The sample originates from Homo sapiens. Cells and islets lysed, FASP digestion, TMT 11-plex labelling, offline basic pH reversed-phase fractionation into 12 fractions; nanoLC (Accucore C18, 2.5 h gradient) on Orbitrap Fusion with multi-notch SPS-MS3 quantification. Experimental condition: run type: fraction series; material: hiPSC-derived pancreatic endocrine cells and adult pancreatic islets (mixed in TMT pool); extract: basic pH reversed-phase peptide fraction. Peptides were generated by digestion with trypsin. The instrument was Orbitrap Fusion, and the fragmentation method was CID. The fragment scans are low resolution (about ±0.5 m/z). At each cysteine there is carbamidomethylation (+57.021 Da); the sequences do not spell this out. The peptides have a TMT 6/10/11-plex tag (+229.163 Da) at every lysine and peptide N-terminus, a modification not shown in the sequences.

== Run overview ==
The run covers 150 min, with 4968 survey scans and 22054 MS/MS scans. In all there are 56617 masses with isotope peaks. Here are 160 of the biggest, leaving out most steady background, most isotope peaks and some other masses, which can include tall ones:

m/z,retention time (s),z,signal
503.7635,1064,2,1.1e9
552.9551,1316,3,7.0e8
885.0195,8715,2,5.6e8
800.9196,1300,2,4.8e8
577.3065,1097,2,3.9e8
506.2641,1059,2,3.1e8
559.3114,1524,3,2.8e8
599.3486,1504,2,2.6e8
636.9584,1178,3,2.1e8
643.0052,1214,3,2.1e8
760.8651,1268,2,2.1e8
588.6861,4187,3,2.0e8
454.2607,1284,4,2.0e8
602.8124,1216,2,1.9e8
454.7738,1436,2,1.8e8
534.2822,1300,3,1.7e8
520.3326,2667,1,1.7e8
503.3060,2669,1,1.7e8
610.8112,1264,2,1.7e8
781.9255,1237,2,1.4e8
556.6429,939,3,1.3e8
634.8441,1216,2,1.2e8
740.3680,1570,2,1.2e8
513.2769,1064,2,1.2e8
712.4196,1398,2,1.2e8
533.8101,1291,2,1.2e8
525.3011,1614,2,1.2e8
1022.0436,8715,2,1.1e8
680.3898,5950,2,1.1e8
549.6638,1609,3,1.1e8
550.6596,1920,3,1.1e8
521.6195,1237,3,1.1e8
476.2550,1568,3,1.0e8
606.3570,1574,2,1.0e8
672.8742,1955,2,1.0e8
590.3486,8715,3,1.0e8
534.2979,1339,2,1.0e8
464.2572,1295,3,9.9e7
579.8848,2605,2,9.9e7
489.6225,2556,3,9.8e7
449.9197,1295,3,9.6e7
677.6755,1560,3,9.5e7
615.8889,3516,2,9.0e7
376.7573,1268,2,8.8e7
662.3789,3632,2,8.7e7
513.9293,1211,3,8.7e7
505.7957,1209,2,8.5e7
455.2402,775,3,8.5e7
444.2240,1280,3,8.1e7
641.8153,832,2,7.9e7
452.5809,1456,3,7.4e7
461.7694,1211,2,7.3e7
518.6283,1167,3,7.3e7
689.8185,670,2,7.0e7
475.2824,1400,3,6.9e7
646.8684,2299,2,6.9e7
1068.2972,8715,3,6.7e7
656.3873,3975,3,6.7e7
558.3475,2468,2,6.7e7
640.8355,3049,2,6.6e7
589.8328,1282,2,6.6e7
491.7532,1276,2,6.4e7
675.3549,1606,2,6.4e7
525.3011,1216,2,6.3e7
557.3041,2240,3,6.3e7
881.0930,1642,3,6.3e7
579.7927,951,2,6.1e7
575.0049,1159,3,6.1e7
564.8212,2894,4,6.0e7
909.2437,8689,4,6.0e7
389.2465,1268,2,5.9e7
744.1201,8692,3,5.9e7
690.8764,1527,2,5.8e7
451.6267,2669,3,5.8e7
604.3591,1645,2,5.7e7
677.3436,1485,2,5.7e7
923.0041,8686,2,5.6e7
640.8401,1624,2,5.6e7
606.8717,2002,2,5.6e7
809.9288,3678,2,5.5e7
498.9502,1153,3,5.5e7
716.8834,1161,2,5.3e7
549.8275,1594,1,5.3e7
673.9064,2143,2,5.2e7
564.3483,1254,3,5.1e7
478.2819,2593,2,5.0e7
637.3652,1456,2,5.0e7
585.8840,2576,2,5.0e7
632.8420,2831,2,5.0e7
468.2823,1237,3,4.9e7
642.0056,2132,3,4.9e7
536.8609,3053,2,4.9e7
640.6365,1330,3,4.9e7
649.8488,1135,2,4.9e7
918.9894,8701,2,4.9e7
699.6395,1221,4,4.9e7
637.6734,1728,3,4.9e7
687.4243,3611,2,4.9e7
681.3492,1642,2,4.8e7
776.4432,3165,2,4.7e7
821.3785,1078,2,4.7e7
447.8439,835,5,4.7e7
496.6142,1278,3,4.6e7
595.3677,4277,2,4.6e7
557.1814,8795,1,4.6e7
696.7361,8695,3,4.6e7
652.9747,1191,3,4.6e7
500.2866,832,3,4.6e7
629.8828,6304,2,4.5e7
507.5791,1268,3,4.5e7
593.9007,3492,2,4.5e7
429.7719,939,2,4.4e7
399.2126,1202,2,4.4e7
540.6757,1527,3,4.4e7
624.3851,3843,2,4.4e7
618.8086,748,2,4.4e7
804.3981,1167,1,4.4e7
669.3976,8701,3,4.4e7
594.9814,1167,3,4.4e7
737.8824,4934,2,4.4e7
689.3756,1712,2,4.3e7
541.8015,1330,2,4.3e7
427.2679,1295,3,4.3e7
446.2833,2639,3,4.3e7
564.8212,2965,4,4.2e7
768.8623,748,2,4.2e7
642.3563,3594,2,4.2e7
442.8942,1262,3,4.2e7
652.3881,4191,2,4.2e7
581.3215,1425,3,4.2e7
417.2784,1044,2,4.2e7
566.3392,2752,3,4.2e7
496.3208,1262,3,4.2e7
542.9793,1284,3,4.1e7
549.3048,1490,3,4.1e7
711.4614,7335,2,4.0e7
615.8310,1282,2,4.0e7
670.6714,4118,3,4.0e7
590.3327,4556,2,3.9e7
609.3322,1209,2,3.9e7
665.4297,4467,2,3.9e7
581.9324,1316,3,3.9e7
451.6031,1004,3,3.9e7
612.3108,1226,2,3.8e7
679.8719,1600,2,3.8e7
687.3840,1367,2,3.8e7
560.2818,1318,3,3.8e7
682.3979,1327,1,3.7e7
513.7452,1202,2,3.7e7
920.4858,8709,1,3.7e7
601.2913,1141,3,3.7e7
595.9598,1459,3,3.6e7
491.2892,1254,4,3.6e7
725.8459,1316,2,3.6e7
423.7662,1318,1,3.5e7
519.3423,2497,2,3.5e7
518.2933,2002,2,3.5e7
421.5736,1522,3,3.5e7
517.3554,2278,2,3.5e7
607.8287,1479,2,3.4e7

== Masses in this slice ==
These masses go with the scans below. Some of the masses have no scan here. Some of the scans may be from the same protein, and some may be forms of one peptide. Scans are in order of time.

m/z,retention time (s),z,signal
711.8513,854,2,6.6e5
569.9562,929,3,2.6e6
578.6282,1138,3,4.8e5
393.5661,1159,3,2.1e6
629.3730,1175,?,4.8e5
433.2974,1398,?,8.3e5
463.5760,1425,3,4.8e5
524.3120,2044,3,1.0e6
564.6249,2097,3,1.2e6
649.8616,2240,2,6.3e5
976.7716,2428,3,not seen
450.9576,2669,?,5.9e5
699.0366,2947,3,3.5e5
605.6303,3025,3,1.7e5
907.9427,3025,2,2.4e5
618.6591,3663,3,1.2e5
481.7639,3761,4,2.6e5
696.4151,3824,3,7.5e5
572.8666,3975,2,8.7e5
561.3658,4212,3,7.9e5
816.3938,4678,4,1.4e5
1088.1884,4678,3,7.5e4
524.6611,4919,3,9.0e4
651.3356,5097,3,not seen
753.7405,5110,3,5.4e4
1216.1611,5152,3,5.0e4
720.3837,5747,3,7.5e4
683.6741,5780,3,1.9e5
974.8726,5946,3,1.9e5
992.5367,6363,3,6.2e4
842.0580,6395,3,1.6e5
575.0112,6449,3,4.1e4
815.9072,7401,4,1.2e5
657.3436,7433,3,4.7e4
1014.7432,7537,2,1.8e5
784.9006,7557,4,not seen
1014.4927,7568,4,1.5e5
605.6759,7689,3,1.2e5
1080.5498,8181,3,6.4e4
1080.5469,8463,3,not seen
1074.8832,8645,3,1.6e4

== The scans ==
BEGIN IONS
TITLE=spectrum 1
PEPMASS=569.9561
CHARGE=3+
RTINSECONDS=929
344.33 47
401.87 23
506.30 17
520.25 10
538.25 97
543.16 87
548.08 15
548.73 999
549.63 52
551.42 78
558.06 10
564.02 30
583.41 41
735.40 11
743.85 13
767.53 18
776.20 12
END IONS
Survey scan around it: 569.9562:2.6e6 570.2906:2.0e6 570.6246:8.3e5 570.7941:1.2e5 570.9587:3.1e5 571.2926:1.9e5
Explained peaks: 344.33: y5++, 401.87: y6++ +D, 583.41: y9++ +SM[+15.9949]E, 543.16: b3+ +VVD, 564.02: prec-H2O+++
Candidate peptides:
1) VVDSM[+15.9949]EDEVQRR (strong, 90%)

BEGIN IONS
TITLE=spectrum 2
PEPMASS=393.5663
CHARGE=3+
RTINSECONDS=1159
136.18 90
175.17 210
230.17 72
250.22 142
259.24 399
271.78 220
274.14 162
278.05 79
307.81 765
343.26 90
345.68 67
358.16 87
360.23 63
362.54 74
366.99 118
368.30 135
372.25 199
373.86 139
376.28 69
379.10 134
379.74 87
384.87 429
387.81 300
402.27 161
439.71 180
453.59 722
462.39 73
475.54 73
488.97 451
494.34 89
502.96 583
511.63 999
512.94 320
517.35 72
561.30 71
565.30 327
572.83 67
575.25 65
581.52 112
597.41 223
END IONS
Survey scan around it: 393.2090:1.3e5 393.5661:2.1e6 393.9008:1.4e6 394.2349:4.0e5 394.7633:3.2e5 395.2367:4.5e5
Explained peaks: 175.17: y1+ +R, 274.14: y2+ +V, 402.27: y3+ +Q, 565.30: y4+ +Y, 343.26: b1+ +L, 250.22: b2++ +R, 307.81: b3++ +D, 453.59: b5++ +YQ, 502.96: b6++ +V, 597.41: b3-NH3+, 387.81: prec-H2O+++, 136.18: immonium Y
Candidate peptides:
1) LRDYQVR (very strong, 99%)

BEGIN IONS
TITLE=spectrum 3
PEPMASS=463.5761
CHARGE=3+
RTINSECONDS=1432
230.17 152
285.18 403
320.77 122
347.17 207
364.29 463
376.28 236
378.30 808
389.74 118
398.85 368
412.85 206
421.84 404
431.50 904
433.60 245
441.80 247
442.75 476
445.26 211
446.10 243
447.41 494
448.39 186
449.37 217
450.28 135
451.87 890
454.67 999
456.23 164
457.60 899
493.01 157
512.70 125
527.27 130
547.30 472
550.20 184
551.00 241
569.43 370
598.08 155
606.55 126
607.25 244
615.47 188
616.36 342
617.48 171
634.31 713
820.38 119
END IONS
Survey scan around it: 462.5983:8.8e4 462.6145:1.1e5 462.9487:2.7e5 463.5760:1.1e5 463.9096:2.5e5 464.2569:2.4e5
Explained peaks: 347.17: y3+ +ATR, 547.30: y5+ +SL, 634.31: y6+ +S, 820.38: y7+ +W, 285.18: b3++ +SHD, 378.30: b4++ +W, 421.84: b5++ +S, 412.85: b5-H2O++, 456.23: b6-H2O++, 512.70: b7-H2O++, 457.60: prec-H2O+++
Candidate peptides:
1) SHDWSSLATR (very strong, 99%)

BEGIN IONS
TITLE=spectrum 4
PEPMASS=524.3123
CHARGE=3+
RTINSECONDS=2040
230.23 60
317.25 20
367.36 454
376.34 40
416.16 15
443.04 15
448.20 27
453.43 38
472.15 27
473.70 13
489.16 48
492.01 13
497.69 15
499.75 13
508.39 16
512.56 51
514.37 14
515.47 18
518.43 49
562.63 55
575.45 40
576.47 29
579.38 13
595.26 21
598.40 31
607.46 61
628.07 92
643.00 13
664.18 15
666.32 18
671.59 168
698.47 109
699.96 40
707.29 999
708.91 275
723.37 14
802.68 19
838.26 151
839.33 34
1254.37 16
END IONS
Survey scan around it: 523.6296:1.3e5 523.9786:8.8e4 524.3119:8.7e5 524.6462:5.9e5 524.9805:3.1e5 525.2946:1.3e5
Explained peaks: 376.34: y1+ +K, 367.36: y2++ +K, 453.43: y4++ +GD, 489.16: y5++ +A, 562.63: y6++ +F, 628.07: y7++ +M, 448.20: b2+ +SM, 595.26: b3+ +F, 666.32: b4+ +A, 723.37: b5+ +G, 838.26: b6+ +D, 598.40: b7++ +K, 518.43: prec-H2O+++, 839.33: b6+ isotope
Candidate peptides:
1) SMFAGDKK (very strong, 99%)

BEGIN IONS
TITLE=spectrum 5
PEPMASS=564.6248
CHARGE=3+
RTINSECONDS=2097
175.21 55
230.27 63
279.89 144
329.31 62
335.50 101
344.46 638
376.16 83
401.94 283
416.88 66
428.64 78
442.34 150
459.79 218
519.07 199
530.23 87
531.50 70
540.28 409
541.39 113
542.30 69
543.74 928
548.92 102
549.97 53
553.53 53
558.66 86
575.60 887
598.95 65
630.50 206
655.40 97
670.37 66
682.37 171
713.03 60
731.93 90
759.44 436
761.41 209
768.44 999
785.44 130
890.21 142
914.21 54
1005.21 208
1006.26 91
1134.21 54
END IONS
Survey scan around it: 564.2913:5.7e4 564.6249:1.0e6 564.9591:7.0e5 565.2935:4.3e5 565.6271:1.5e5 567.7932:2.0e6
Compared with scan 1, this peptide measures about 15.99 Da lighter. Recurring here: that scan's y5++ and y6++. Moved by the same mass, divided by the ion's charge: scan 1's y9++ to 575.60.
Explained peaks: 175.21: y1+ +R, 230.27: y3++ +QR, 279.89: y4++ +V, 344.46: y5++ +E, 401.94: y6++ +D, 575.60: y9++ +SME, 682.37: y11++ +VD, 329.31: b1+ +V, 630.50: b4+ +VDS, 761.41: b5+ +M, 759.44: b11++, 442.34: y3-NH3+, 540.28: y4-H2O+, 670.37: y5-NH3+, 785.44: y6-NH3+, 541.39: y4-H2O+ isotope
Candidate peptides:
1) VVDSMEDEVQRR (very strong, 99%)

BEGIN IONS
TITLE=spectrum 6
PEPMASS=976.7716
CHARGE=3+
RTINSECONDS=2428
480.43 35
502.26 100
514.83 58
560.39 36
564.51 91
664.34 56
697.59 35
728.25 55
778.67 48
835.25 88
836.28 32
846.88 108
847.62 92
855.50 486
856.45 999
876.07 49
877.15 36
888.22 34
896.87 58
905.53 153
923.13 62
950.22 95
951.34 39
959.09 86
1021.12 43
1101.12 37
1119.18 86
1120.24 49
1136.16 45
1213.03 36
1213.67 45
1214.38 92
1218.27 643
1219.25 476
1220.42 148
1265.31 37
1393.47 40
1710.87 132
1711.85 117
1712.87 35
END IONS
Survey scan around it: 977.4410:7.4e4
Explained peaks: 664.34: y3+ +CQK, 835.25: y5+ +GN, 950.22: y6+ +N[+0.9840], 1265.31: y9+ +EDA, 1393.47: y10+ +Q, 778.67: y11++ +Y, 1710.87: y13+ +PG, 855.50: y13++, 905.53: y14++ +V, 1101.12: y17++ +CAC, 1214.38: y19++ +PE, 502.26: b4+, 728.25: b6+ +PE, 888.22: b7+ +C, 959.09: b8+ +A, 1119.18: b9+ +C, 1218.27: b10+ +V, 1213.03: b21++, 846.88: y13-H2O++, 836.28: y5+ isotope, 951.34: y6+ isotope, 1120.24: b9+ isotope, 1219.25: b10+ isotope, 1711.85: y13+ isotope
Candidate peptides:
1) SGGAPECACVPGYQEDAN[+0.9840]GNCQK (strong, 90%)
2) SGGAPECACVPGYQEDANGN[+0.9840]CQK (very weak, 5%)

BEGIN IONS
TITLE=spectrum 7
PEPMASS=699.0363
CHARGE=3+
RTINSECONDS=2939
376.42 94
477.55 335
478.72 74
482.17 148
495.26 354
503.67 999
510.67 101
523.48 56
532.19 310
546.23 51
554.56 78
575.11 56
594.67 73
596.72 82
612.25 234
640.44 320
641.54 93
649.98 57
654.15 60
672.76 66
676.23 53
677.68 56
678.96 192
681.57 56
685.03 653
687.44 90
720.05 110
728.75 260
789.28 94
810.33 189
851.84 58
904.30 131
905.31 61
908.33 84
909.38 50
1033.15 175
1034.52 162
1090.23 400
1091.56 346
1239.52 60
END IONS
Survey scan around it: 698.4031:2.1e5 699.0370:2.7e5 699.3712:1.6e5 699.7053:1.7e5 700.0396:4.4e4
Explained peaks: none made
Candidate peptides: not identified

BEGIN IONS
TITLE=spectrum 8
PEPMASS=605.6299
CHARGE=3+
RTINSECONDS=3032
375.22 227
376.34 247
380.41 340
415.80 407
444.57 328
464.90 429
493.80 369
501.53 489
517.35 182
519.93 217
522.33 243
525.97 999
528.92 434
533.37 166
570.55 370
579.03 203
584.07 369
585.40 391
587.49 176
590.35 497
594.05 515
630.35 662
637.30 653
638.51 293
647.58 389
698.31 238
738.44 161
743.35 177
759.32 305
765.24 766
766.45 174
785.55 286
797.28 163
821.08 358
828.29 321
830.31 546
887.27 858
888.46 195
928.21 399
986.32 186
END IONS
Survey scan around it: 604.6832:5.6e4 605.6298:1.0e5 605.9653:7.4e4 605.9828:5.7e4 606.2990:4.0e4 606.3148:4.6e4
Explained peaks: 375.22: y3+ +EAR, 522.33: y4+ +F, 637.30: y5+ +D, 765.24: y6+ +Q, 928.21: y7+ +Y, 464.90: y7++, 528.92: y8++ +Q, 630.35: b4+, 759.32: b5+ +E, 887.27: b6+ +Q, 444.57: b6++, 525.97: b7++ +Y, 647.58: b9++ +QD, 785.55: b11++ +FE, 821.08: b12++ +A, 888.46: b6+ isotope
Candidate peptides:
1) SLAEEQYQDFEAR (very strong, 99%)

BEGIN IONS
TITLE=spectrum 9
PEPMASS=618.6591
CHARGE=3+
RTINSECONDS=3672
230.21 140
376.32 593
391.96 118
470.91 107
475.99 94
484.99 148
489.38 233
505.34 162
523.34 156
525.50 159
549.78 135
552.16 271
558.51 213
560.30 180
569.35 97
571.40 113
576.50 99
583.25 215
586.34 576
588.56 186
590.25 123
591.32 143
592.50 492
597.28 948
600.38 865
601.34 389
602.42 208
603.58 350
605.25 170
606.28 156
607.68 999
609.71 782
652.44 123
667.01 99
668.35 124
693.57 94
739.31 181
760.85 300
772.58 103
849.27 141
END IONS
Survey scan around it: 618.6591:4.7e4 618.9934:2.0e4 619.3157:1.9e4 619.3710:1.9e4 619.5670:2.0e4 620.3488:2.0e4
Explained peaks: 376.32: y1+ +K, 523.34: y2+ +F, 652.44: y3+ +E, 739.31: y4+ +S, 668.35: b4+, 391.96: b5++ +N, 484.99: b6++ +W, 558.51: b7++ +M[+15.9949], 505.34: y2-H2O+, 475.99: b6-H2O++
Candidate peptides:
1) STLHNWM[+15.9949]SEFK (very strong, 99%)

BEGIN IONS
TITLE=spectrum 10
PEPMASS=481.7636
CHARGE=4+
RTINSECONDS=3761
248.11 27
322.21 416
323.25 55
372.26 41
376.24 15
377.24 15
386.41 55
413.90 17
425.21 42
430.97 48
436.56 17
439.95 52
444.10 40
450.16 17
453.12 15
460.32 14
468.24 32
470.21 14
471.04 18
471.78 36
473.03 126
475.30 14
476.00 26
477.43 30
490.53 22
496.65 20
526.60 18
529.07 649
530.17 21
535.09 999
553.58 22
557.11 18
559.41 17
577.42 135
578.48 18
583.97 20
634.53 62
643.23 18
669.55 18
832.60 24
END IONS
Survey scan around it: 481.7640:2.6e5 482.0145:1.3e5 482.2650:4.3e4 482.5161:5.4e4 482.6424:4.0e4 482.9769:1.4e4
Explained peaks: none made
Candidate peptides: unidentified

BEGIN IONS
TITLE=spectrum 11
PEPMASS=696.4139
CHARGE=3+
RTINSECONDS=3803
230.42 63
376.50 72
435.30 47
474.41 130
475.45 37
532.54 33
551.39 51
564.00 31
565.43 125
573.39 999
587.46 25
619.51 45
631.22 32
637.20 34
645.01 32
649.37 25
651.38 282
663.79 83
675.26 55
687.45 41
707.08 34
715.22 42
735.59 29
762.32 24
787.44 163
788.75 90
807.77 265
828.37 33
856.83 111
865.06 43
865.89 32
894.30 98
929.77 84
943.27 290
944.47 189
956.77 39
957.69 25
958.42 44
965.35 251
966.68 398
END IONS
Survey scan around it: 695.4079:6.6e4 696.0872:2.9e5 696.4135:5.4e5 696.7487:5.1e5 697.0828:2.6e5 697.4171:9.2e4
Explained peaks: 532.54: y3+ +GVK, 619.51: y4+ +S, 787.44: y6+ +PA, 807.77: y11++, 865.06: y12++ +D, 474.41: b2+ +ED, 587.46: b3+ +L, 715.22: b4+ +Q, 828.37: b5+ +L, 651.38: b7++ +DK, 856.83: b12++ or y12-NH3++
Candidate peptides:
1) EDLQLDKPASGVK (very strong, 99%)

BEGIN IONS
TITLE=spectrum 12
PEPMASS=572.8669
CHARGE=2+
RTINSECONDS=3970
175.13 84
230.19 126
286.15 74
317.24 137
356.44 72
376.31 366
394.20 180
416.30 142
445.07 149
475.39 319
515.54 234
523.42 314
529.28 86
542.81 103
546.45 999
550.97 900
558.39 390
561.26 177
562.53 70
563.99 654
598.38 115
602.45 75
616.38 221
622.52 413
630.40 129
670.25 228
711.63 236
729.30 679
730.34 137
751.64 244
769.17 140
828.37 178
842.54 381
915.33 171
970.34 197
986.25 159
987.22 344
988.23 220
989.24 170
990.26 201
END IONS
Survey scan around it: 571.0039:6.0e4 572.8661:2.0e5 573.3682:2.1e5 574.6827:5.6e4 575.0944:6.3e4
Explained peaks: 175.13: y1+ +R, 529.28: y4+ +LLQ, 630.40: y5+ +T, 729.30: y6+ +V, 828.37: y7+ +V, 317.24: b1+ +S, 616.38: b4+ +VVT, 842.54: b6+ +LL, 970.34: b7+ +Q, 286.15: y2-NH3+, 598.38: b4-H2O+, 416.30: y3+ or b2+, 563.99: prec-H2O++, 730.34: y6+ isotope
Candidate peptides:
1) SVVTLLQR (very strong, 99%)

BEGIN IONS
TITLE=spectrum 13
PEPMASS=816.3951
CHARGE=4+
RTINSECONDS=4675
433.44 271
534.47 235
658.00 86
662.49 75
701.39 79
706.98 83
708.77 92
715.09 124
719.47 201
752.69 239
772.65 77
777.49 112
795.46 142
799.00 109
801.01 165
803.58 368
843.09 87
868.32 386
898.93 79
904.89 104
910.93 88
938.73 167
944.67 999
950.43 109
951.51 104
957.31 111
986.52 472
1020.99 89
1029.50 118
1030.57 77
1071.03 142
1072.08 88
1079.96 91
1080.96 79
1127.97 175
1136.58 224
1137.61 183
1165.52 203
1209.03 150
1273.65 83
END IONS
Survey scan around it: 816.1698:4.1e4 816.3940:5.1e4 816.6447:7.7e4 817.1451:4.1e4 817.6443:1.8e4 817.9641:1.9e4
Explained peaks: 433.44: y2+ +GK, 534.47: y3+ +T, 662.49: y4+ +Q, 719.47: y5+ +G, 1029.50: b16++, 1079.96: b17++ +T, 1136.58: b18++ +L, 1165.52: b19++ +G, 1209.03: b20++ +S, 701.39: y5-H2O+, 1071.03: b17-H2O++, 795.46: a5+, 950.43: b14++ or y24+++
Candidate peptides:
1) QGTFCVDCETYHTAASTLGSQGQTGK (strong, 90%)

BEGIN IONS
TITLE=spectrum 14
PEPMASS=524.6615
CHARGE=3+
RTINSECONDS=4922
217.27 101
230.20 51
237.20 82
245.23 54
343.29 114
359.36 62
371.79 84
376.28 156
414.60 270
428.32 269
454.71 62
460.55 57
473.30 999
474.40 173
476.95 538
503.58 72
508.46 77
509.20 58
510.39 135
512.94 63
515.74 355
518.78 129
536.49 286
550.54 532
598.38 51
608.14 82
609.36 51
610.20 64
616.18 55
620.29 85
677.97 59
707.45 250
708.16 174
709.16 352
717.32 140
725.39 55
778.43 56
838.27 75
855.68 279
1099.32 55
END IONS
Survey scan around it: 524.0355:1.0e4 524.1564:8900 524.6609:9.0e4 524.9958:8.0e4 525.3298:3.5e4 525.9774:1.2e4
Explained peaks: 376.28: y1+ +K, 473.30: y2+ +P, 237.20: y2++, 620.29: y3+ +F, 717.32: y4+ +P, 343.29: b1+ +L, 371.79: b5++, 855.68: b6+ +L, 428.32: b6++, 476.95: b7++ +P, 550.54: b8++ +F, 725.39: b5-NH3+, 518.78: prec-H2O+++, 474.40: y2+ isotope
Candidate peptides:
1) LRGEGLPFPK (very strong, 99%)

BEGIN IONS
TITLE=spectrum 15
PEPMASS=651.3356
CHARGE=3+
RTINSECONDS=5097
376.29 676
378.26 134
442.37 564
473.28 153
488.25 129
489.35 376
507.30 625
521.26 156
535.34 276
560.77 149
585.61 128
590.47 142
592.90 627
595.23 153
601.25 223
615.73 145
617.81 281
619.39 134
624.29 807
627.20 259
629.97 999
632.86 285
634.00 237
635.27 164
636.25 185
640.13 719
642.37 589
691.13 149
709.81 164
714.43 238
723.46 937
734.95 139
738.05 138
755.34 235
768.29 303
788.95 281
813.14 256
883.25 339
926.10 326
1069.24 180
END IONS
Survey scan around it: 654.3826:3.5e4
Explained peaks: 376.29: y1+ +K, 507.30: y2+ +M, 768.29: y4+ +NF, 642.37: b3+ +QHM[+15.9949], 755.34: b4+ +L, 378.26: b4++, 592.90: b7++ +QWD, 723.46: b9++ +NF, 636.25: y3-H2O+, 624.29: b3-H2O+, 714.43: b9-H2O++, 442.37: y5++ or b5++, 535.34: y6++ or b6++, 788.95: b10++ or y10-H2O++, 883.25: y5+ or b5+, 1069.24: y6+ or b6+
Candidate peptides:
1) QHM[+15.9949]LQWDNFMK (very strong, 99%)

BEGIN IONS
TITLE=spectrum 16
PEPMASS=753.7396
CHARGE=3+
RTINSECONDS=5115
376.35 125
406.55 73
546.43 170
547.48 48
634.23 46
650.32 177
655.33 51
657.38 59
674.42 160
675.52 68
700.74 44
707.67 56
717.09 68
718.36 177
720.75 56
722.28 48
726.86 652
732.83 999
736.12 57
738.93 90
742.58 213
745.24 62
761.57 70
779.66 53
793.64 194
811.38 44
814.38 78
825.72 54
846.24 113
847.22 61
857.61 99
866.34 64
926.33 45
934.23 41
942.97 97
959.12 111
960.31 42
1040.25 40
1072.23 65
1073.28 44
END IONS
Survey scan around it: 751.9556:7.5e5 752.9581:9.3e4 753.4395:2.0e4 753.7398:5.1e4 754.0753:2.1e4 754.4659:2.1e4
Explained peaks: 376.35: y1+ +K, 546.43: y3+ +GI, 674.42: y4+ +Q, 811.38: y5+ +H, 926.33: y6+ +N[+0.9840], 1040.25: y7+ +N, 717.09: b5+, 846.24: b6+ +E, 959.12: b7+ +L, 793.64: b12++, 857.61: b13++ +Q, 942.97: b15++ +GI, 547.48: y3+ isotope, 675.52: y4+ isotope, 847.22: b6+ isotope, 960.31: b7+ isotope
Candidate peptides:
1) DVSSVELLM[+15.9949]NN[+0.9840]HQGIK (very weak, 25%)
2) DVSSVELLM[+15.9949]N[+0.9840]NHQGIK (very weak, 15%)

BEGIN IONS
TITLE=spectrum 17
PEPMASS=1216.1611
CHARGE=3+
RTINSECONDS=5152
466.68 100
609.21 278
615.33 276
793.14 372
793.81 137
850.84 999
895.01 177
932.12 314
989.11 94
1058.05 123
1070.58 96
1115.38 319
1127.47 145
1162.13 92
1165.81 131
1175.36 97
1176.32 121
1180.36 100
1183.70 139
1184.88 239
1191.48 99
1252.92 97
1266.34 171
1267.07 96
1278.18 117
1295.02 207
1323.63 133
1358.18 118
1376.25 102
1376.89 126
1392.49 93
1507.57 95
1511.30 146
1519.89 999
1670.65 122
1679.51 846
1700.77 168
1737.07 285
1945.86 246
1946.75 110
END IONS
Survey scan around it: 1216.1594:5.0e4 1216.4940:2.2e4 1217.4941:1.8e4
Explained peaks: 609.21: y5+, 1115.38: y10+, 1392.49: y12+ +NY, 1358.18: y25++, 615.33: b4+, 466.68: b7++ +GYD[-18.0106], 1323.63: b12+, 793.14: b14++ +FD, 1700.77: b15+ +D, 850.84: b15++, 1184.88: b21++, 1295.02: b23++ +YG, 1376.89: b24++ +Y, 1519.89: b27++ +GND, 1679.51: b30++ +GFD, 1737.07: b31++ +D, 1507.57: y28-H2O++, 932.12: b16++ or b7+, 1176.32: b21-H2O++ or b21-NH3++, 1266.34: b11+ or b22++, 1670.65: b30-NH3++ or b30-H2O++
Candidate peptides:
1) RGGDGYD[-18.0106]GGYGGFDDYGGYNNYGYGNDGFDDR (weak, 40%)
2) RGGDGYDGGYGGFD[-18.0106]DYGGYNNYGYGNDGFDDR (very weak, 25%)
3) RGGD[-18.0106]GYDGGYGGFDDYGGYNNYGYGNDGFDDR (very weak, 15%)

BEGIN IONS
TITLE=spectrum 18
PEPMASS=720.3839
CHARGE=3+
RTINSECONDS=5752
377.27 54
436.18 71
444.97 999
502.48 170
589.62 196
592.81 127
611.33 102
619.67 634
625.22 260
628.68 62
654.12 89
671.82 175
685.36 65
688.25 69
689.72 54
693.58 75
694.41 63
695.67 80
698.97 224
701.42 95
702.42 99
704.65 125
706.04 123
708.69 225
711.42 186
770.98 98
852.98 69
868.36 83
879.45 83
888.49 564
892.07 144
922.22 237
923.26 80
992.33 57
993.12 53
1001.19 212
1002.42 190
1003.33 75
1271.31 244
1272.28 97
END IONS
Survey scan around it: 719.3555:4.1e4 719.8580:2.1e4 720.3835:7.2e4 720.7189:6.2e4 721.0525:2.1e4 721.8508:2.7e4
Explained peaks: 888.49: y5+, 444.97: y5++, 619.67: y8++ +SFN[+0.9840], 770.98: y11++ +STD, 892.07: y13++ +LE, 377.27: b1+ +F, 706.04: b4+ +LES, 922.22: b6+ +TD, 1271.31: b9+ +SFN[+0.9840], 693.58: b10++ +N, 688.25: b4-H2O+, 923.26: b6+ isotope, 1272.28: b9+ isotope
Candidate peptides:
1) FLESTDSFN[+0.9840]NELKR (very strong, 98%)

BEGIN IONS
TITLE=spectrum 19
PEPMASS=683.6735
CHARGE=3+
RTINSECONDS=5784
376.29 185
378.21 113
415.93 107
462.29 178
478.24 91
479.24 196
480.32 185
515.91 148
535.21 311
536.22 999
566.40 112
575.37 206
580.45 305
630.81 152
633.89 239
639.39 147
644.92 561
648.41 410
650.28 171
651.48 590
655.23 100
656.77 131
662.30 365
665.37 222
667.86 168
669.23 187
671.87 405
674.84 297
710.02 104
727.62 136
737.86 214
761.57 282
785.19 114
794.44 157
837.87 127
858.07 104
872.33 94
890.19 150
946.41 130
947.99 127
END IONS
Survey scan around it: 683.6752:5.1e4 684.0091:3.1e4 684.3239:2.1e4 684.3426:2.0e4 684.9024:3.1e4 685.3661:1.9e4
Explained peaks: 462.29: y4+, 575.37: y5+ +L, 761.57: y6+ +W, 674.84: y11++, 415.93: b5++, 515.91: b7++ +EA, 580.45: b8++ +E, 644.92: b9++ +E, 737.86: b10++ +W, 794.44: b11++ +L, 837.87: b12++ +S
Candidate peptides:
1) REEGEEAEEWLSSLR (very strong, 99%)

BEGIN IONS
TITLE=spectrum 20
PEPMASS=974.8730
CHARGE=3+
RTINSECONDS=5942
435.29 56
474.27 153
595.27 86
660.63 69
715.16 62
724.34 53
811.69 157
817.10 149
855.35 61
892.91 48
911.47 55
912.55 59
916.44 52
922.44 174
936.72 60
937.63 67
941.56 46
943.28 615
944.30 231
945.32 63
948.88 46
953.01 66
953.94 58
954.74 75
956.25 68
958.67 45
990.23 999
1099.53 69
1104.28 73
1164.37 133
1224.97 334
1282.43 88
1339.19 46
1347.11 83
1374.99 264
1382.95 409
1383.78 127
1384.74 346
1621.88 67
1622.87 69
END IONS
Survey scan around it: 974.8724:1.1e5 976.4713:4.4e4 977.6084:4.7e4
Explained peaks: 595.27: y4+, 724.34: y5+ +E, 1621.88: y12+, 811.69: y12++, 990.23: y13++ +K, 660.63: y13+++, 1104.28: y15++ +LD, 1224.97: y17++ +LQ, 817.10: y17+++, 1282.43: y18++ +D, 855.35: y18+++, 474.27: b2+ +ED, 943.28: b6+, 1099.53: b14++, 1164.37: b15++ +E, 944.30: b6+ isotope, 1622.87: y12+ isotope
Candidate peptides:
1) EDLQLDKPASGVKEEWYAR selected as M+1 (strong, 90%)

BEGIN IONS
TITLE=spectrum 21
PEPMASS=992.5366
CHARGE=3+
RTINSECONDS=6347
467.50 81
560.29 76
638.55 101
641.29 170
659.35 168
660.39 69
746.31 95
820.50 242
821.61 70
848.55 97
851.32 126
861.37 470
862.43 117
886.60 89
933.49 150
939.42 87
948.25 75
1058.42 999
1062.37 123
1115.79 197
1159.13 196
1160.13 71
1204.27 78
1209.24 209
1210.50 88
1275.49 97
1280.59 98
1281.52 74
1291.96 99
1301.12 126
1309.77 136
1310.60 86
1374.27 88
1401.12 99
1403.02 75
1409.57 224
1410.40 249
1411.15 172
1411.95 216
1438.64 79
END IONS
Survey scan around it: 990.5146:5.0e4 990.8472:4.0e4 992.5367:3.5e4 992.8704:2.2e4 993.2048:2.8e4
Explained peaks: 820.50: y3+ +SKK, 933.49: y4+ +I, 467.50: y4++, 1062.37: y5+ +E, 1280.59: y7+ +AF, 1409.57: y8+ +E, 851.32: y10++ +YQ, 886.60: y11++ +A, 1115.79: y15++, 1159.13: y16++ +S, 1309.77: y19++ +TTV, 560.29: b3+ +QTT, 659.35: b4+ +V, 746.31: b5+ +S, 861.37: b6+ +N[+0.9840], 1204.27: b9+ +SQQ, 1275.49: b10+ +A, 638.55: b10++, 1438.64: b11+ +Y, 848.55: b13++ +QE, 641.29: b4-H2O+ or y7++, 1058.42: y14++ or b8-H2O+, 660.39: b4+ isotope, 821.61: y3+ isotope, 862.43: b6+ isotope, 1281.52: y7+ isotope
Candidate peptides:
1) QTTVSN[+0.9840]SQQAYQEAFEISKK (strong, 95%)

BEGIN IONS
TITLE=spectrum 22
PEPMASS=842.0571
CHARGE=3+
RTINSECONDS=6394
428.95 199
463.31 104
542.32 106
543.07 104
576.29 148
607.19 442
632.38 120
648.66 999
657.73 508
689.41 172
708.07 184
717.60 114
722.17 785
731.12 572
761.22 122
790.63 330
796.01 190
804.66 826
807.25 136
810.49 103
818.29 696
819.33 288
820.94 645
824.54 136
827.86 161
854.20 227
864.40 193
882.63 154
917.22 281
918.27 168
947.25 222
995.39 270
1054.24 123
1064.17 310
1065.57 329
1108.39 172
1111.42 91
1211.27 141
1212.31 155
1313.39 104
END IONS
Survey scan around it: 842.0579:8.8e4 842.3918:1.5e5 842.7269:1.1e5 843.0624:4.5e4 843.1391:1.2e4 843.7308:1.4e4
Explained peaks: 761.22: y7+, 818.29: y8+ +G, 917.22: y9+ +V, 1064.17: y10+ +F, 1211.27: y11+ +F, 542.32: b8++, 1212.31: b9+ +E, 607.19: b9++, 1313.39: b10+ +T, 657.73: b10++, 731.12: b11++ +F, 804.66: b12++ +F, 854.20: b13++ +V, 882.63: b14++ +G, 947.25: b15++ +E, 1054.24: b17++ +VD, 1111.42: b18++ +D, 819.33: y8+ isotope, 918.27: y9+ isotope
Candidate peptides:
1) N[-17.0265]GYHGDLNETFFVGEVDDGAR (weak, 50%)
2) NGYHGDLN[-17.0265]ETFFVGEVDDGAR (very weak, 20%)

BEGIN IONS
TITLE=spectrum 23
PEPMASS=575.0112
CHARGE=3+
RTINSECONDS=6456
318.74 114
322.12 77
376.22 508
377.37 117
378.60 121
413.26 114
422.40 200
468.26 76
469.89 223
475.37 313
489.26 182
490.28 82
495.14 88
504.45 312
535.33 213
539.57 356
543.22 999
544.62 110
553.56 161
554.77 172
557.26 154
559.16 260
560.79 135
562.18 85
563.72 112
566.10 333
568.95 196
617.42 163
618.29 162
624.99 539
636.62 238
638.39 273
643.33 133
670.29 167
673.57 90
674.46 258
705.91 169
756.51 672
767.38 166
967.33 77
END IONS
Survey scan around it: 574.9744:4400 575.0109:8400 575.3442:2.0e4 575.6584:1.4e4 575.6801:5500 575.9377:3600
Explained peaks: 376.22: y1+ +K, 475.37: y2+ +V, 638.39: y3+ +Y, 767.38: y4+ +E, 643.33: b3+ +IYH, 322.12: b3++, 756.51: b4+ +I, 422.40: b5++ +S, 543.22: b7++ +LE, 624.99: b8++ +Y, 674.46: b9++ +V, 413.26: b5-H2O++, 469.89: b6-H2O++, 568.95: prec-H2O+++, 377.37: y1+ isotope
Candidate peptides:
1) IYHISLEYVK (very strong, 99%)

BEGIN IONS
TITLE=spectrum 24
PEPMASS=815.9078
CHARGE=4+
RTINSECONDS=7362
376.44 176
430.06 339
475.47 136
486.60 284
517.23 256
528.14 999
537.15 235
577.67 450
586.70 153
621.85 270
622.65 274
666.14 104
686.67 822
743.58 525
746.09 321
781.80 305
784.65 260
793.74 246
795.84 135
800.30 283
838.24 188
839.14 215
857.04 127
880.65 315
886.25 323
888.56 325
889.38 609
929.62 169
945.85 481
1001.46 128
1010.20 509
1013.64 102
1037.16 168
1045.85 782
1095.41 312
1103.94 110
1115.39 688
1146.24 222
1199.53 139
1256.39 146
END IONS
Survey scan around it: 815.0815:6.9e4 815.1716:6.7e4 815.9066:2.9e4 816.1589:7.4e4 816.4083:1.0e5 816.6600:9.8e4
Explained peaks: 376.44: y1+ +K, 475.47: y2+ +V, 666.14: y9++, 746.09: y10++ +C, 838.24: y12++ +NA, 889.38: y13++ +T, 945.85: y14++ +I, 1010.20: y15++ +E, 1045.85: y16++ +A, 1095.41: y17++ +V, 430.06: b5++, 486.60: b6++ +L, 537.15: b7++ +T, 586.70: b8++ +V, 621.85: b9++ +A, 686.67: b10++ +E, 793.74: b12++ +IT, 886.25: b14++ +NA, 1115.39: b17++ +CFE[+21.9819], 1199.53: b19++ +PA, 1256.39: b20++ +N, 784.65: b12-H2O++
Candidate peptides:
1) AYHEQLTVAEITNACFEPANQM[+15.9949]VK and a sodium ion in place of a proton (+21.982 Da), position not fixed by the fragments (strong, 85%)

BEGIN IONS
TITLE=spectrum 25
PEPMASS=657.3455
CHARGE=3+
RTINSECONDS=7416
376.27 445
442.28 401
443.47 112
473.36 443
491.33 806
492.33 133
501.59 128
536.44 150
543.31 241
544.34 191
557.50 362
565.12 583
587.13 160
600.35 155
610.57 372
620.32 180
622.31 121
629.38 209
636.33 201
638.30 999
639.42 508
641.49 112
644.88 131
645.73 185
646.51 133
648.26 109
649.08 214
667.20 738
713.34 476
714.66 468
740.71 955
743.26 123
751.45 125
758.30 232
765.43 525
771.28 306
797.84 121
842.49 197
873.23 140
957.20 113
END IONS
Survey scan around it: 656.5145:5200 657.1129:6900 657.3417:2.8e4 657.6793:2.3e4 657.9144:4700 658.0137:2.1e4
Explained peaks: 376.27: y1+ +K, 491.33: y2+ +D, 638.30: y3+ +F, 751.45: y4+ +L, 629.38: y8++, 600.35: b3+ +EQL, 713.34: b4+ +I, 501.59: b6++ +CE, 610.57: b8++ +CG, 667.20: b9++ +L, 740.71: b10++ +F, 620.32: y3-H2O+ or y8-H2O++, 492.33: y2+ isotope, 639.42: y3+ isotope
Candidate peptides:
1) EQLICECGLFDK (very strong, 99%)

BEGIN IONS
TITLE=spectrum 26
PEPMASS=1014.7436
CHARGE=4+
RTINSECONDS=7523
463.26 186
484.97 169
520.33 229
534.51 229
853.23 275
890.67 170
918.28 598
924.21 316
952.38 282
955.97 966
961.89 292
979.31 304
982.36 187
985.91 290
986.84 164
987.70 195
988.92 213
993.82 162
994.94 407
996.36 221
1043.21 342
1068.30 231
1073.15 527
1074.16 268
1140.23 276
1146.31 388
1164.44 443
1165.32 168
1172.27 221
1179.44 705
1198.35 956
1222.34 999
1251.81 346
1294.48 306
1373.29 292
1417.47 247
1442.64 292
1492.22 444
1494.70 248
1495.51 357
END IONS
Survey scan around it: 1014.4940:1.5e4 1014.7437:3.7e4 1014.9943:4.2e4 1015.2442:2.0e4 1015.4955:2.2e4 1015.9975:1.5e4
Explained peaks: 463.26: y3+ +CQR, 520.33: y4+ +G, 853.23: y7+ +SM[+15.9949]V, 985.91: y17++, 1373.29: y25++, 1494.70: y28++ +GVS, 484.97: b7++, 534.51: b8++ +V, 1043.21: b19++, 1164.44: b21++ +SR, 1222.34: b22++ +D, 890.67: b24+++ +PE, 924.21: b25+++ +T, 1442.64: b26++ +L, 961.89: b26+++, 1492.22: b27++ +V, 994.94: b27+++, 1068.30: b29+++ +GY, 1146.31: b31+++ +SM[+15.9949], 1179.44: b32+++ +V, 1198.35: b33+++ +G, 1251.81: b34+++ +C, 1294.48: b35+++ +Q
Candidate peptides:
1) GTHTGVWVGVSGSETSEALSRDPETLVGYSM[+15.9949]VGCQR selected as M+1 (strong, 90%)

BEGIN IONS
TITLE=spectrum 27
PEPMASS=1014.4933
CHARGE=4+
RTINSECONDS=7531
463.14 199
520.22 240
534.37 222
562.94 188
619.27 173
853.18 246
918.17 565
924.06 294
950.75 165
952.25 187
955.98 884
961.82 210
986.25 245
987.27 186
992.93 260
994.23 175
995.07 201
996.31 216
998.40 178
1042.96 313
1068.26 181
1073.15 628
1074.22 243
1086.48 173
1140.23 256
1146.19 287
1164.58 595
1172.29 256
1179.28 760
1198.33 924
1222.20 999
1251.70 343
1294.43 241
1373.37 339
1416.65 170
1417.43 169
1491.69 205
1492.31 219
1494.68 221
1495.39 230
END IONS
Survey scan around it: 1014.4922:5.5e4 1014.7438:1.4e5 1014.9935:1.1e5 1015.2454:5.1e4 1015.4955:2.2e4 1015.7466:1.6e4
Explained peaks: 463.14: y3+ +CQR, 520.22: y4+ +G, 619.27: y5+ +V, 853.18: y7+ +SM[+15.9949], 1073.15: y9+ +GY, 1172.29: y10+ +V, 1373.37: y25++, 1416.65: y26++ +S, 1494.68: y28++ +GV, 534.37: b8++, 562.94: b9++ +G, 950.75: b17++, 1086.48: b20++ +ALS, 1164.58: b21++ +R, 1222.20: b22++ +D, 924.06: b25+++ +PET, 961.82: b26+++ +L, 1491.69: b27++ +V, 995.07: b27+++, 1068.26: b29+++ +GY, 1146.19: b31+++ +SM[+15.9949], 1179.28: b32+++ +V, 1198.33: b33+++ +G, 1251.70: b34+++ +C, 1294.43: b35+++ +Q, 998.40: y8-H2O+, 986.25: b18++ or y17++, 1042.96: b19++ or y18++, 1074.22: y9+ isotope
Candidate peptides:
1) GTHTGVWVGVSGSETSEALSRDPETLVGYSM[+15.9949]VGCQR (very strong, 99%)

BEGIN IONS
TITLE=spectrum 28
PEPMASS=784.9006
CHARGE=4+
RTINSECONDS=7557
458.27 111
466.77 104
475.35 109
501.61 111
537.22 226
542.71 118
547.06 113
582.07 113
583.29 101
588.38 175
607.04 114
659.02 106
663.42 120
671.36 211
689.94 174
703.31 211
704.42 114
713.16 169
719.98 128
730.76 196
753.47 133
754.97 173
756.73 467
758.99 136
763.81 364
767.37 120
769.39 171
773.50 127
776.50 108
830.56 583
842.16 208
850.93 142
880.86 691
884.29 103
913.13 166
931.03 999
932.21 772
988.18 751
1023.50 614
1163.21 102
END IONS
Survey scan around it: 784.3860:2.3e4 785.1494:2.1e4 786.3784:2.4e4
Explained peaks: 607.04: y8++, 663.42: y9++ +L, 756.73: y11++ +SV, 880.86: y13++ +TF, 931.03: y14++ +T, 1023.50: y16++ +AL, 754.97: y18+++ +GC, 475.35: b3+ +SAS, 588.38: b4+ +L, 703.31: b5+ +D, 730.76: b13-H2O++, 704.42: b5+ isotope
Candidate peptides:
1) SASLDN[+0.9840]GGCALTTFSVLEGEKNNHR (moderate, 65%)
2) SASLDNGGCALTTFSVLEGEKN[+0.9840]NHR (very weak, 10%)

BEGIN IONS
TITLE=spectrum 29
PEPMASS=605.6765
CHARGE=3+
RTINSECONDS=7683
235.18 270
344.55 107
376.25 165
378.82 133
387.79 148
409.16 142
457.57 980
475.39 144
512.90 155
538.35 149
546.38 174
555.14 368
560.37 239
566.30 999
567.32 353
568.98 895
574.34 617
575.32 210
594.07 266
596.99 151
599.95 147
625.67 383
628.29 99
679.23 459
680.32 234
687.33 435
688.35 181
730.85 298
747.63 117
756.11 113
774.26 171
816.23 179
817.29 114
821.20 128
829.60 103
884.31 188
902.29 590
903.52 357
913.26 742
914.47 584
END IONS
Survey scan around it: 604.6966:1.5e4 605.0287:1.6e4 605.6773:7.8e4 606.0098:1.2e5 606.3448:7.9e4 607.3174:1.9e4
Explained peaks: 235.18: y3++ +FFR, 566.30: y4+ +P, 679.23: y5+ +L, 816.23: y6+ +H, 913.26: y7+ +P, 457.57: y7++, 574.34: b4+, 687.33: b5+ +L, 774.26: b6+ +S, 902.29: b7+ +Q, 568.98: b9++ +PH, 625.67: b10++ +L, 747.63: b12++ +PF, 821.20: b13++ +F, 884.31: b7-H2O+, 567.32: y4+ isotope, 575.32: b4+ isotope, 680.32: y5+ isotope, 688.35: b5+ isotope, 817.29: y6+ isotope
Candidate peptides:
1) TSGVLSQPHLPFFR (very strong, 99%)

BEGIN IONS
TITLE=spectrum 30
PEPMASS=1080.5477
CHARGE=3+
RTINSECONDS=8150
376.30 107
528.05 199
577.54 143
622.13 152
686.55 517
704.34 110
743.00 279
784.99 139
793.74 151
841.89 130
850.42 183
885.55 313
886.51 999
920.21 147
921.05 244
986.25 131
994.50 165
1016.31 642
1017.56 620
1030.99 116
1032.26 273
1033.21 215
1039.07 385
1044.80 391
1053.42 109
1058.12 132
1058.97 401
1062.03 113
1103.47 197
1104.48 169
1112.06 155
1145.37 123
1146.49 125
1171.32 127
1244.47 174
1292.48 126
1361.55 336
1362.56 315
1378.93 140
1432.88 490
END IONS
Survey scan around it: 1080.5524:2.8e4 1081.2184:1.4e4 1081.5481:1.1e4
Explained peaks: 376.30: y1+ +K, 686.55: b10++, 743.00: b11++ +I, 793.74: b12++ +T, 850.42: b13++ +N, 622.13: b9++ or y3+, 841.89: b13-NH3++ or b13-H2O++, 1030.99: b16-NH3++ or b16-H2O++
Candidate peptides:
1) AYHEQLTVAEITNACFEPANQM[+15.9949]VK selected as M+1 (weak, 45%)

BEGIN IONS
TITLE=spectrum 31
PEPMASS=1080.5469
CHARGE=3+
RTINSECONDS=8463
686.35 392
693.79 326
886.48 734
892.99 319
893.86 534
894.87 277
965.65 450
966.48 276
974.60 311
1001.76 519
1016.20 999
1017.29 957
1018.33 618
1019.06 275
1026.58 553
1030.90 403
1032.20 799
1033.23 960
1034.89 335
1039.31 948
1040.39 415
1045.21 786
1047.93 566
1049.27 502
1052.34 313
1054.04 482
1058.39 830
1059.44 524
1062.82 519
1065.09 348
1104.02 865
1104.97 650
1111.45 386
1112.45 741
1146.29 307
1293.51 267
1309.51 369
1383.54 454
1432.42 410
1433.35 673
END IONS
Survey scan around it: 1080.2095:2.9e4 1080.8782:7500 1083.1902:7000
Explained peaks: none made
Candidate peptides: unassigned

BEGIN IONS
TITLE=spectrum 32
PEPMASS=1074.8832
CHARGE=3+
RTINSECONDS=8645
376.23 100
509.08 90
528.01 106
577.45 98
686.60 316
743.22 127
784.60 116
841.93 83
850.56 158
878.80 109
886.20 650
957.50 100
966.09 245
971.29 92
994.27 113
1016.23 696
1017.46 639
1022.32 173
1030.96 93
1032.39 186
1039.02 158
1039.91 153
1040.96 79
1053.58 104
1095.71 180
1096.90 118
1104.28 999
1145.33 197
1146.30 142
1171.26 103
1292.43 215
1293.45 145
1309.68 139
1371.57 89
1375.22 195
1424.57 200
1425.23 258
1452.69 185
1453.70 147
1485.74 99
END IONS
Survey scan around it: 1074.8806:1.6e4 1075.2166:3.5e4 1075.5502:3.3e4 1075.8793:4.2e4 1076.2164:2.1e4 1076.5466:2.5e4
Compared with scan 24, the neutral mass is about 37.97 Da lighter. The peaks in common include scan 24's b10++, b14++ and y1+.
Explained peaks: 376.23: y1+ +K, 1016.23: y7+, 1145.33: y8+ +E, 1292.43: y9+ +F, 971.29: b6+, 1171.26: b8+ +TV, 1371.57: b10+ +AE, 686.60: b10++, 743.22: b11++ +I, 850.56: b13++ +TN, 886.20: b14++ +A, 966.09: b15++ +C, 1104.28: b17++ +FE, 1424.57: b23++, 1030.96: b16-NH3++ or b16-H2O++, 1452.69: y10+ or y23-H2O++, 1146.30: y8+ isotope, 1293.45: y9+ isotope
Candidate peptides:
1) AYHEQLTVAEITNACFEPANQMVK (strong, 90%)

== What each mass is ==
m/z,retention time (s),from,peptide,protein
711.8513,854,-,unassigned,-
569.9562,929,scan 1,VVDSM[+15.9949]EDEVQRR,FARSA
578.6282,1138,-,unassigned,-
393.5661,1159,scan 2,LRDYQVR,SMARCA5
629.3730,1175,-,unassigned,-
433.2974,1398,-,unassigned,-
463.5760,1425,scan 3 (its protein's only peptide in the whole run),SHDWSSLATR,CUL7 (rests on one peptide)
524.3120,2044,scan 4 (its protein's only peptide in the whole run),SMFAGDKK,ERO1B (rests on one peptide)
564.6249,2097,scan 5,VVDSMEDEVQRR,FARSA
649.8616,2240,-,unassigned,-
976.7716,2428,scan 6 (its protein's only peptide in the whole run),SGGAPECACVPGYQEDAN[+0.9840]GNCQK (site uncertain),MUC13 (rests on one peptide)
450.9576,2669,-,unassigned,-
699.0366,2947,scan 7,unassigned,-
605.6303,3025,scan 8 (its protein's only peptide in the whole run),SLAEEQYQDFEAR,ATP9A (rests on one peptide)
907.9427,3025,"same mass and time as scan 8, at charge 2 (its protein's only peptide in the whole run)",SLAEEQYQDFEAR,ATP9A (rests on one peptide)
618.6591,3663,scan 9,STLHNWM[+15.9949]SEFK,SMARCA5
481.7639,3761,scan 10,unassigned,-
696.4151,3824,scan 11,EDLQLDKPASGVK,GTF2I
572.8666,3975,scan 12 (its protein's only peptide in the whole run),SVVTLLQR,KDM8 (rests on one peptide)
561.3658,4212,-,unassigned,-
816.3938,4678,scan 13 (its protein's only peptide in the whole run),QGTFCVDCETYHTAASTLGSQGQTGK,MED20 (rests on one peptide)
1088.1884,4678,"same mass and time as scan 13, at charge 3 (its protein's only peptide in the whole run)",QGTFCVDCETYHTAASTLGSQGQTGK,MED20 (rests on one peptide)
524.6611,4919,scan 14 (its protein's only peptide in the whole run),LRGEGLPFPK,DNAJB5 (rests on one peptide)
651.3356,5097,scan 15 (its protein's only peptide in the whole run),QHM[+15.9949]LQWDNFMK,BLOC1S5 (rests on one peptide)
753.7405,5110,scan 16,DVSSVELLM[+15.9949]NN[+0.9840]HQGIK (only a guess),"SPTBN1, if the peptide is right"
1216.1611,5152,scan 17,RGGDGYD[-18.0106]GGYGGFDDYGGYNNYGYGNDGFDDR (only a guess),"HNRNPH3, if the peptide is right"
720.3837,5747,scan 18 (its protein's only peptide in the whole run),FLESTDSFN[+0.9840]NELKR,SMARCE1 (rests on one peptide)
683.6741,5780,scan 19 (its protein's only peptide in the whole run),REEGEEAEEWLSSLR,POLL (rests on one peptide)
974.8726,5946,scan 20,EDLQLDKPASGVKEEWYAR selected as M+1,GTF2I
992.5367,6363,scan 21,QTTVSN[+0.9840]SQQAYQEAFEISKK,YWHAB
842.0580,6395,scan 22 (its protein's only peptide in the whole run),N[-17.0265]GYHGDLNETFFVGEVDDGAR (uncertain),"METAP1, if the peptide is right (rests on one peptide)"
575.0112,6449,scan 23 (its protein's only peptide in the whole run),IYHISLEYVK,PCIF1 (rests on one peptide)
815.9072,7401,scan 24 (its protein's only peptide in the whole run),"AYHEQLTVAEITNACFEPANQM[+15.9949]VK plus a sodium ion in place of a proton (+21.982 Da), site not determined",TUBA1C (rests on one peptide)
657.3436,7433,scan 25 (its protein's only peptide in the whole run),EQLICECGLFDK,ALOX5 (rests on one peptide)
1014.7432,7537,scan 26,GTHTGVWVGVSGSETSEALSRDPETLVGYSM[+15.9949]VGCQR selected as M+1,FASN
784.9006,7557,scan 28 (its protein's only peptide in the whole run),SASLDN[+0.9840]GGCALTTFSVLEGEKNNHR (uncertain),"SOAT1, if the peptide is right (rests on one peptide)"
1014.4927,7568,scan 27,GTHTGVWVGVSGSETSEALSRDPETLVGYSM[+15.9949]VGCQR,FASN
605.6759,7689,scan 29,TSGVLSQPHLPFFR,MAP2K7
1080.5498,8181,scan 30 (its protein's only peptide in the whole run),AYHEQLTVAEITNACFEPANQM[+15.9949]VK selected as M+1 (only a guess),"TUBA1C, if the peptide is right (rests on one peptide)"
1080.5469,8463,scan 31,unassigned,-
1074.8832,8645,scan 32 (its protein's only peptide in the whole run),AYHEQLTVAEITNACFEPANQMVK,TUBA1C (rests on one peptide)

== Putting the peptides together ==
- Scans 2 and 9: 2 peptides of SWI/SNF-related matrix-associated actin-dependent regulator of chromatin subfamily A member 5 (SMARCA5, O60264). These scans cover residues 180-186 and 239-249 of its 1052 residues.
- Scans 11 and 20: 2 peptides of General transcription factor II-I (GTF2I, P78347). These scans cover residues 444-462 of its 998 residues.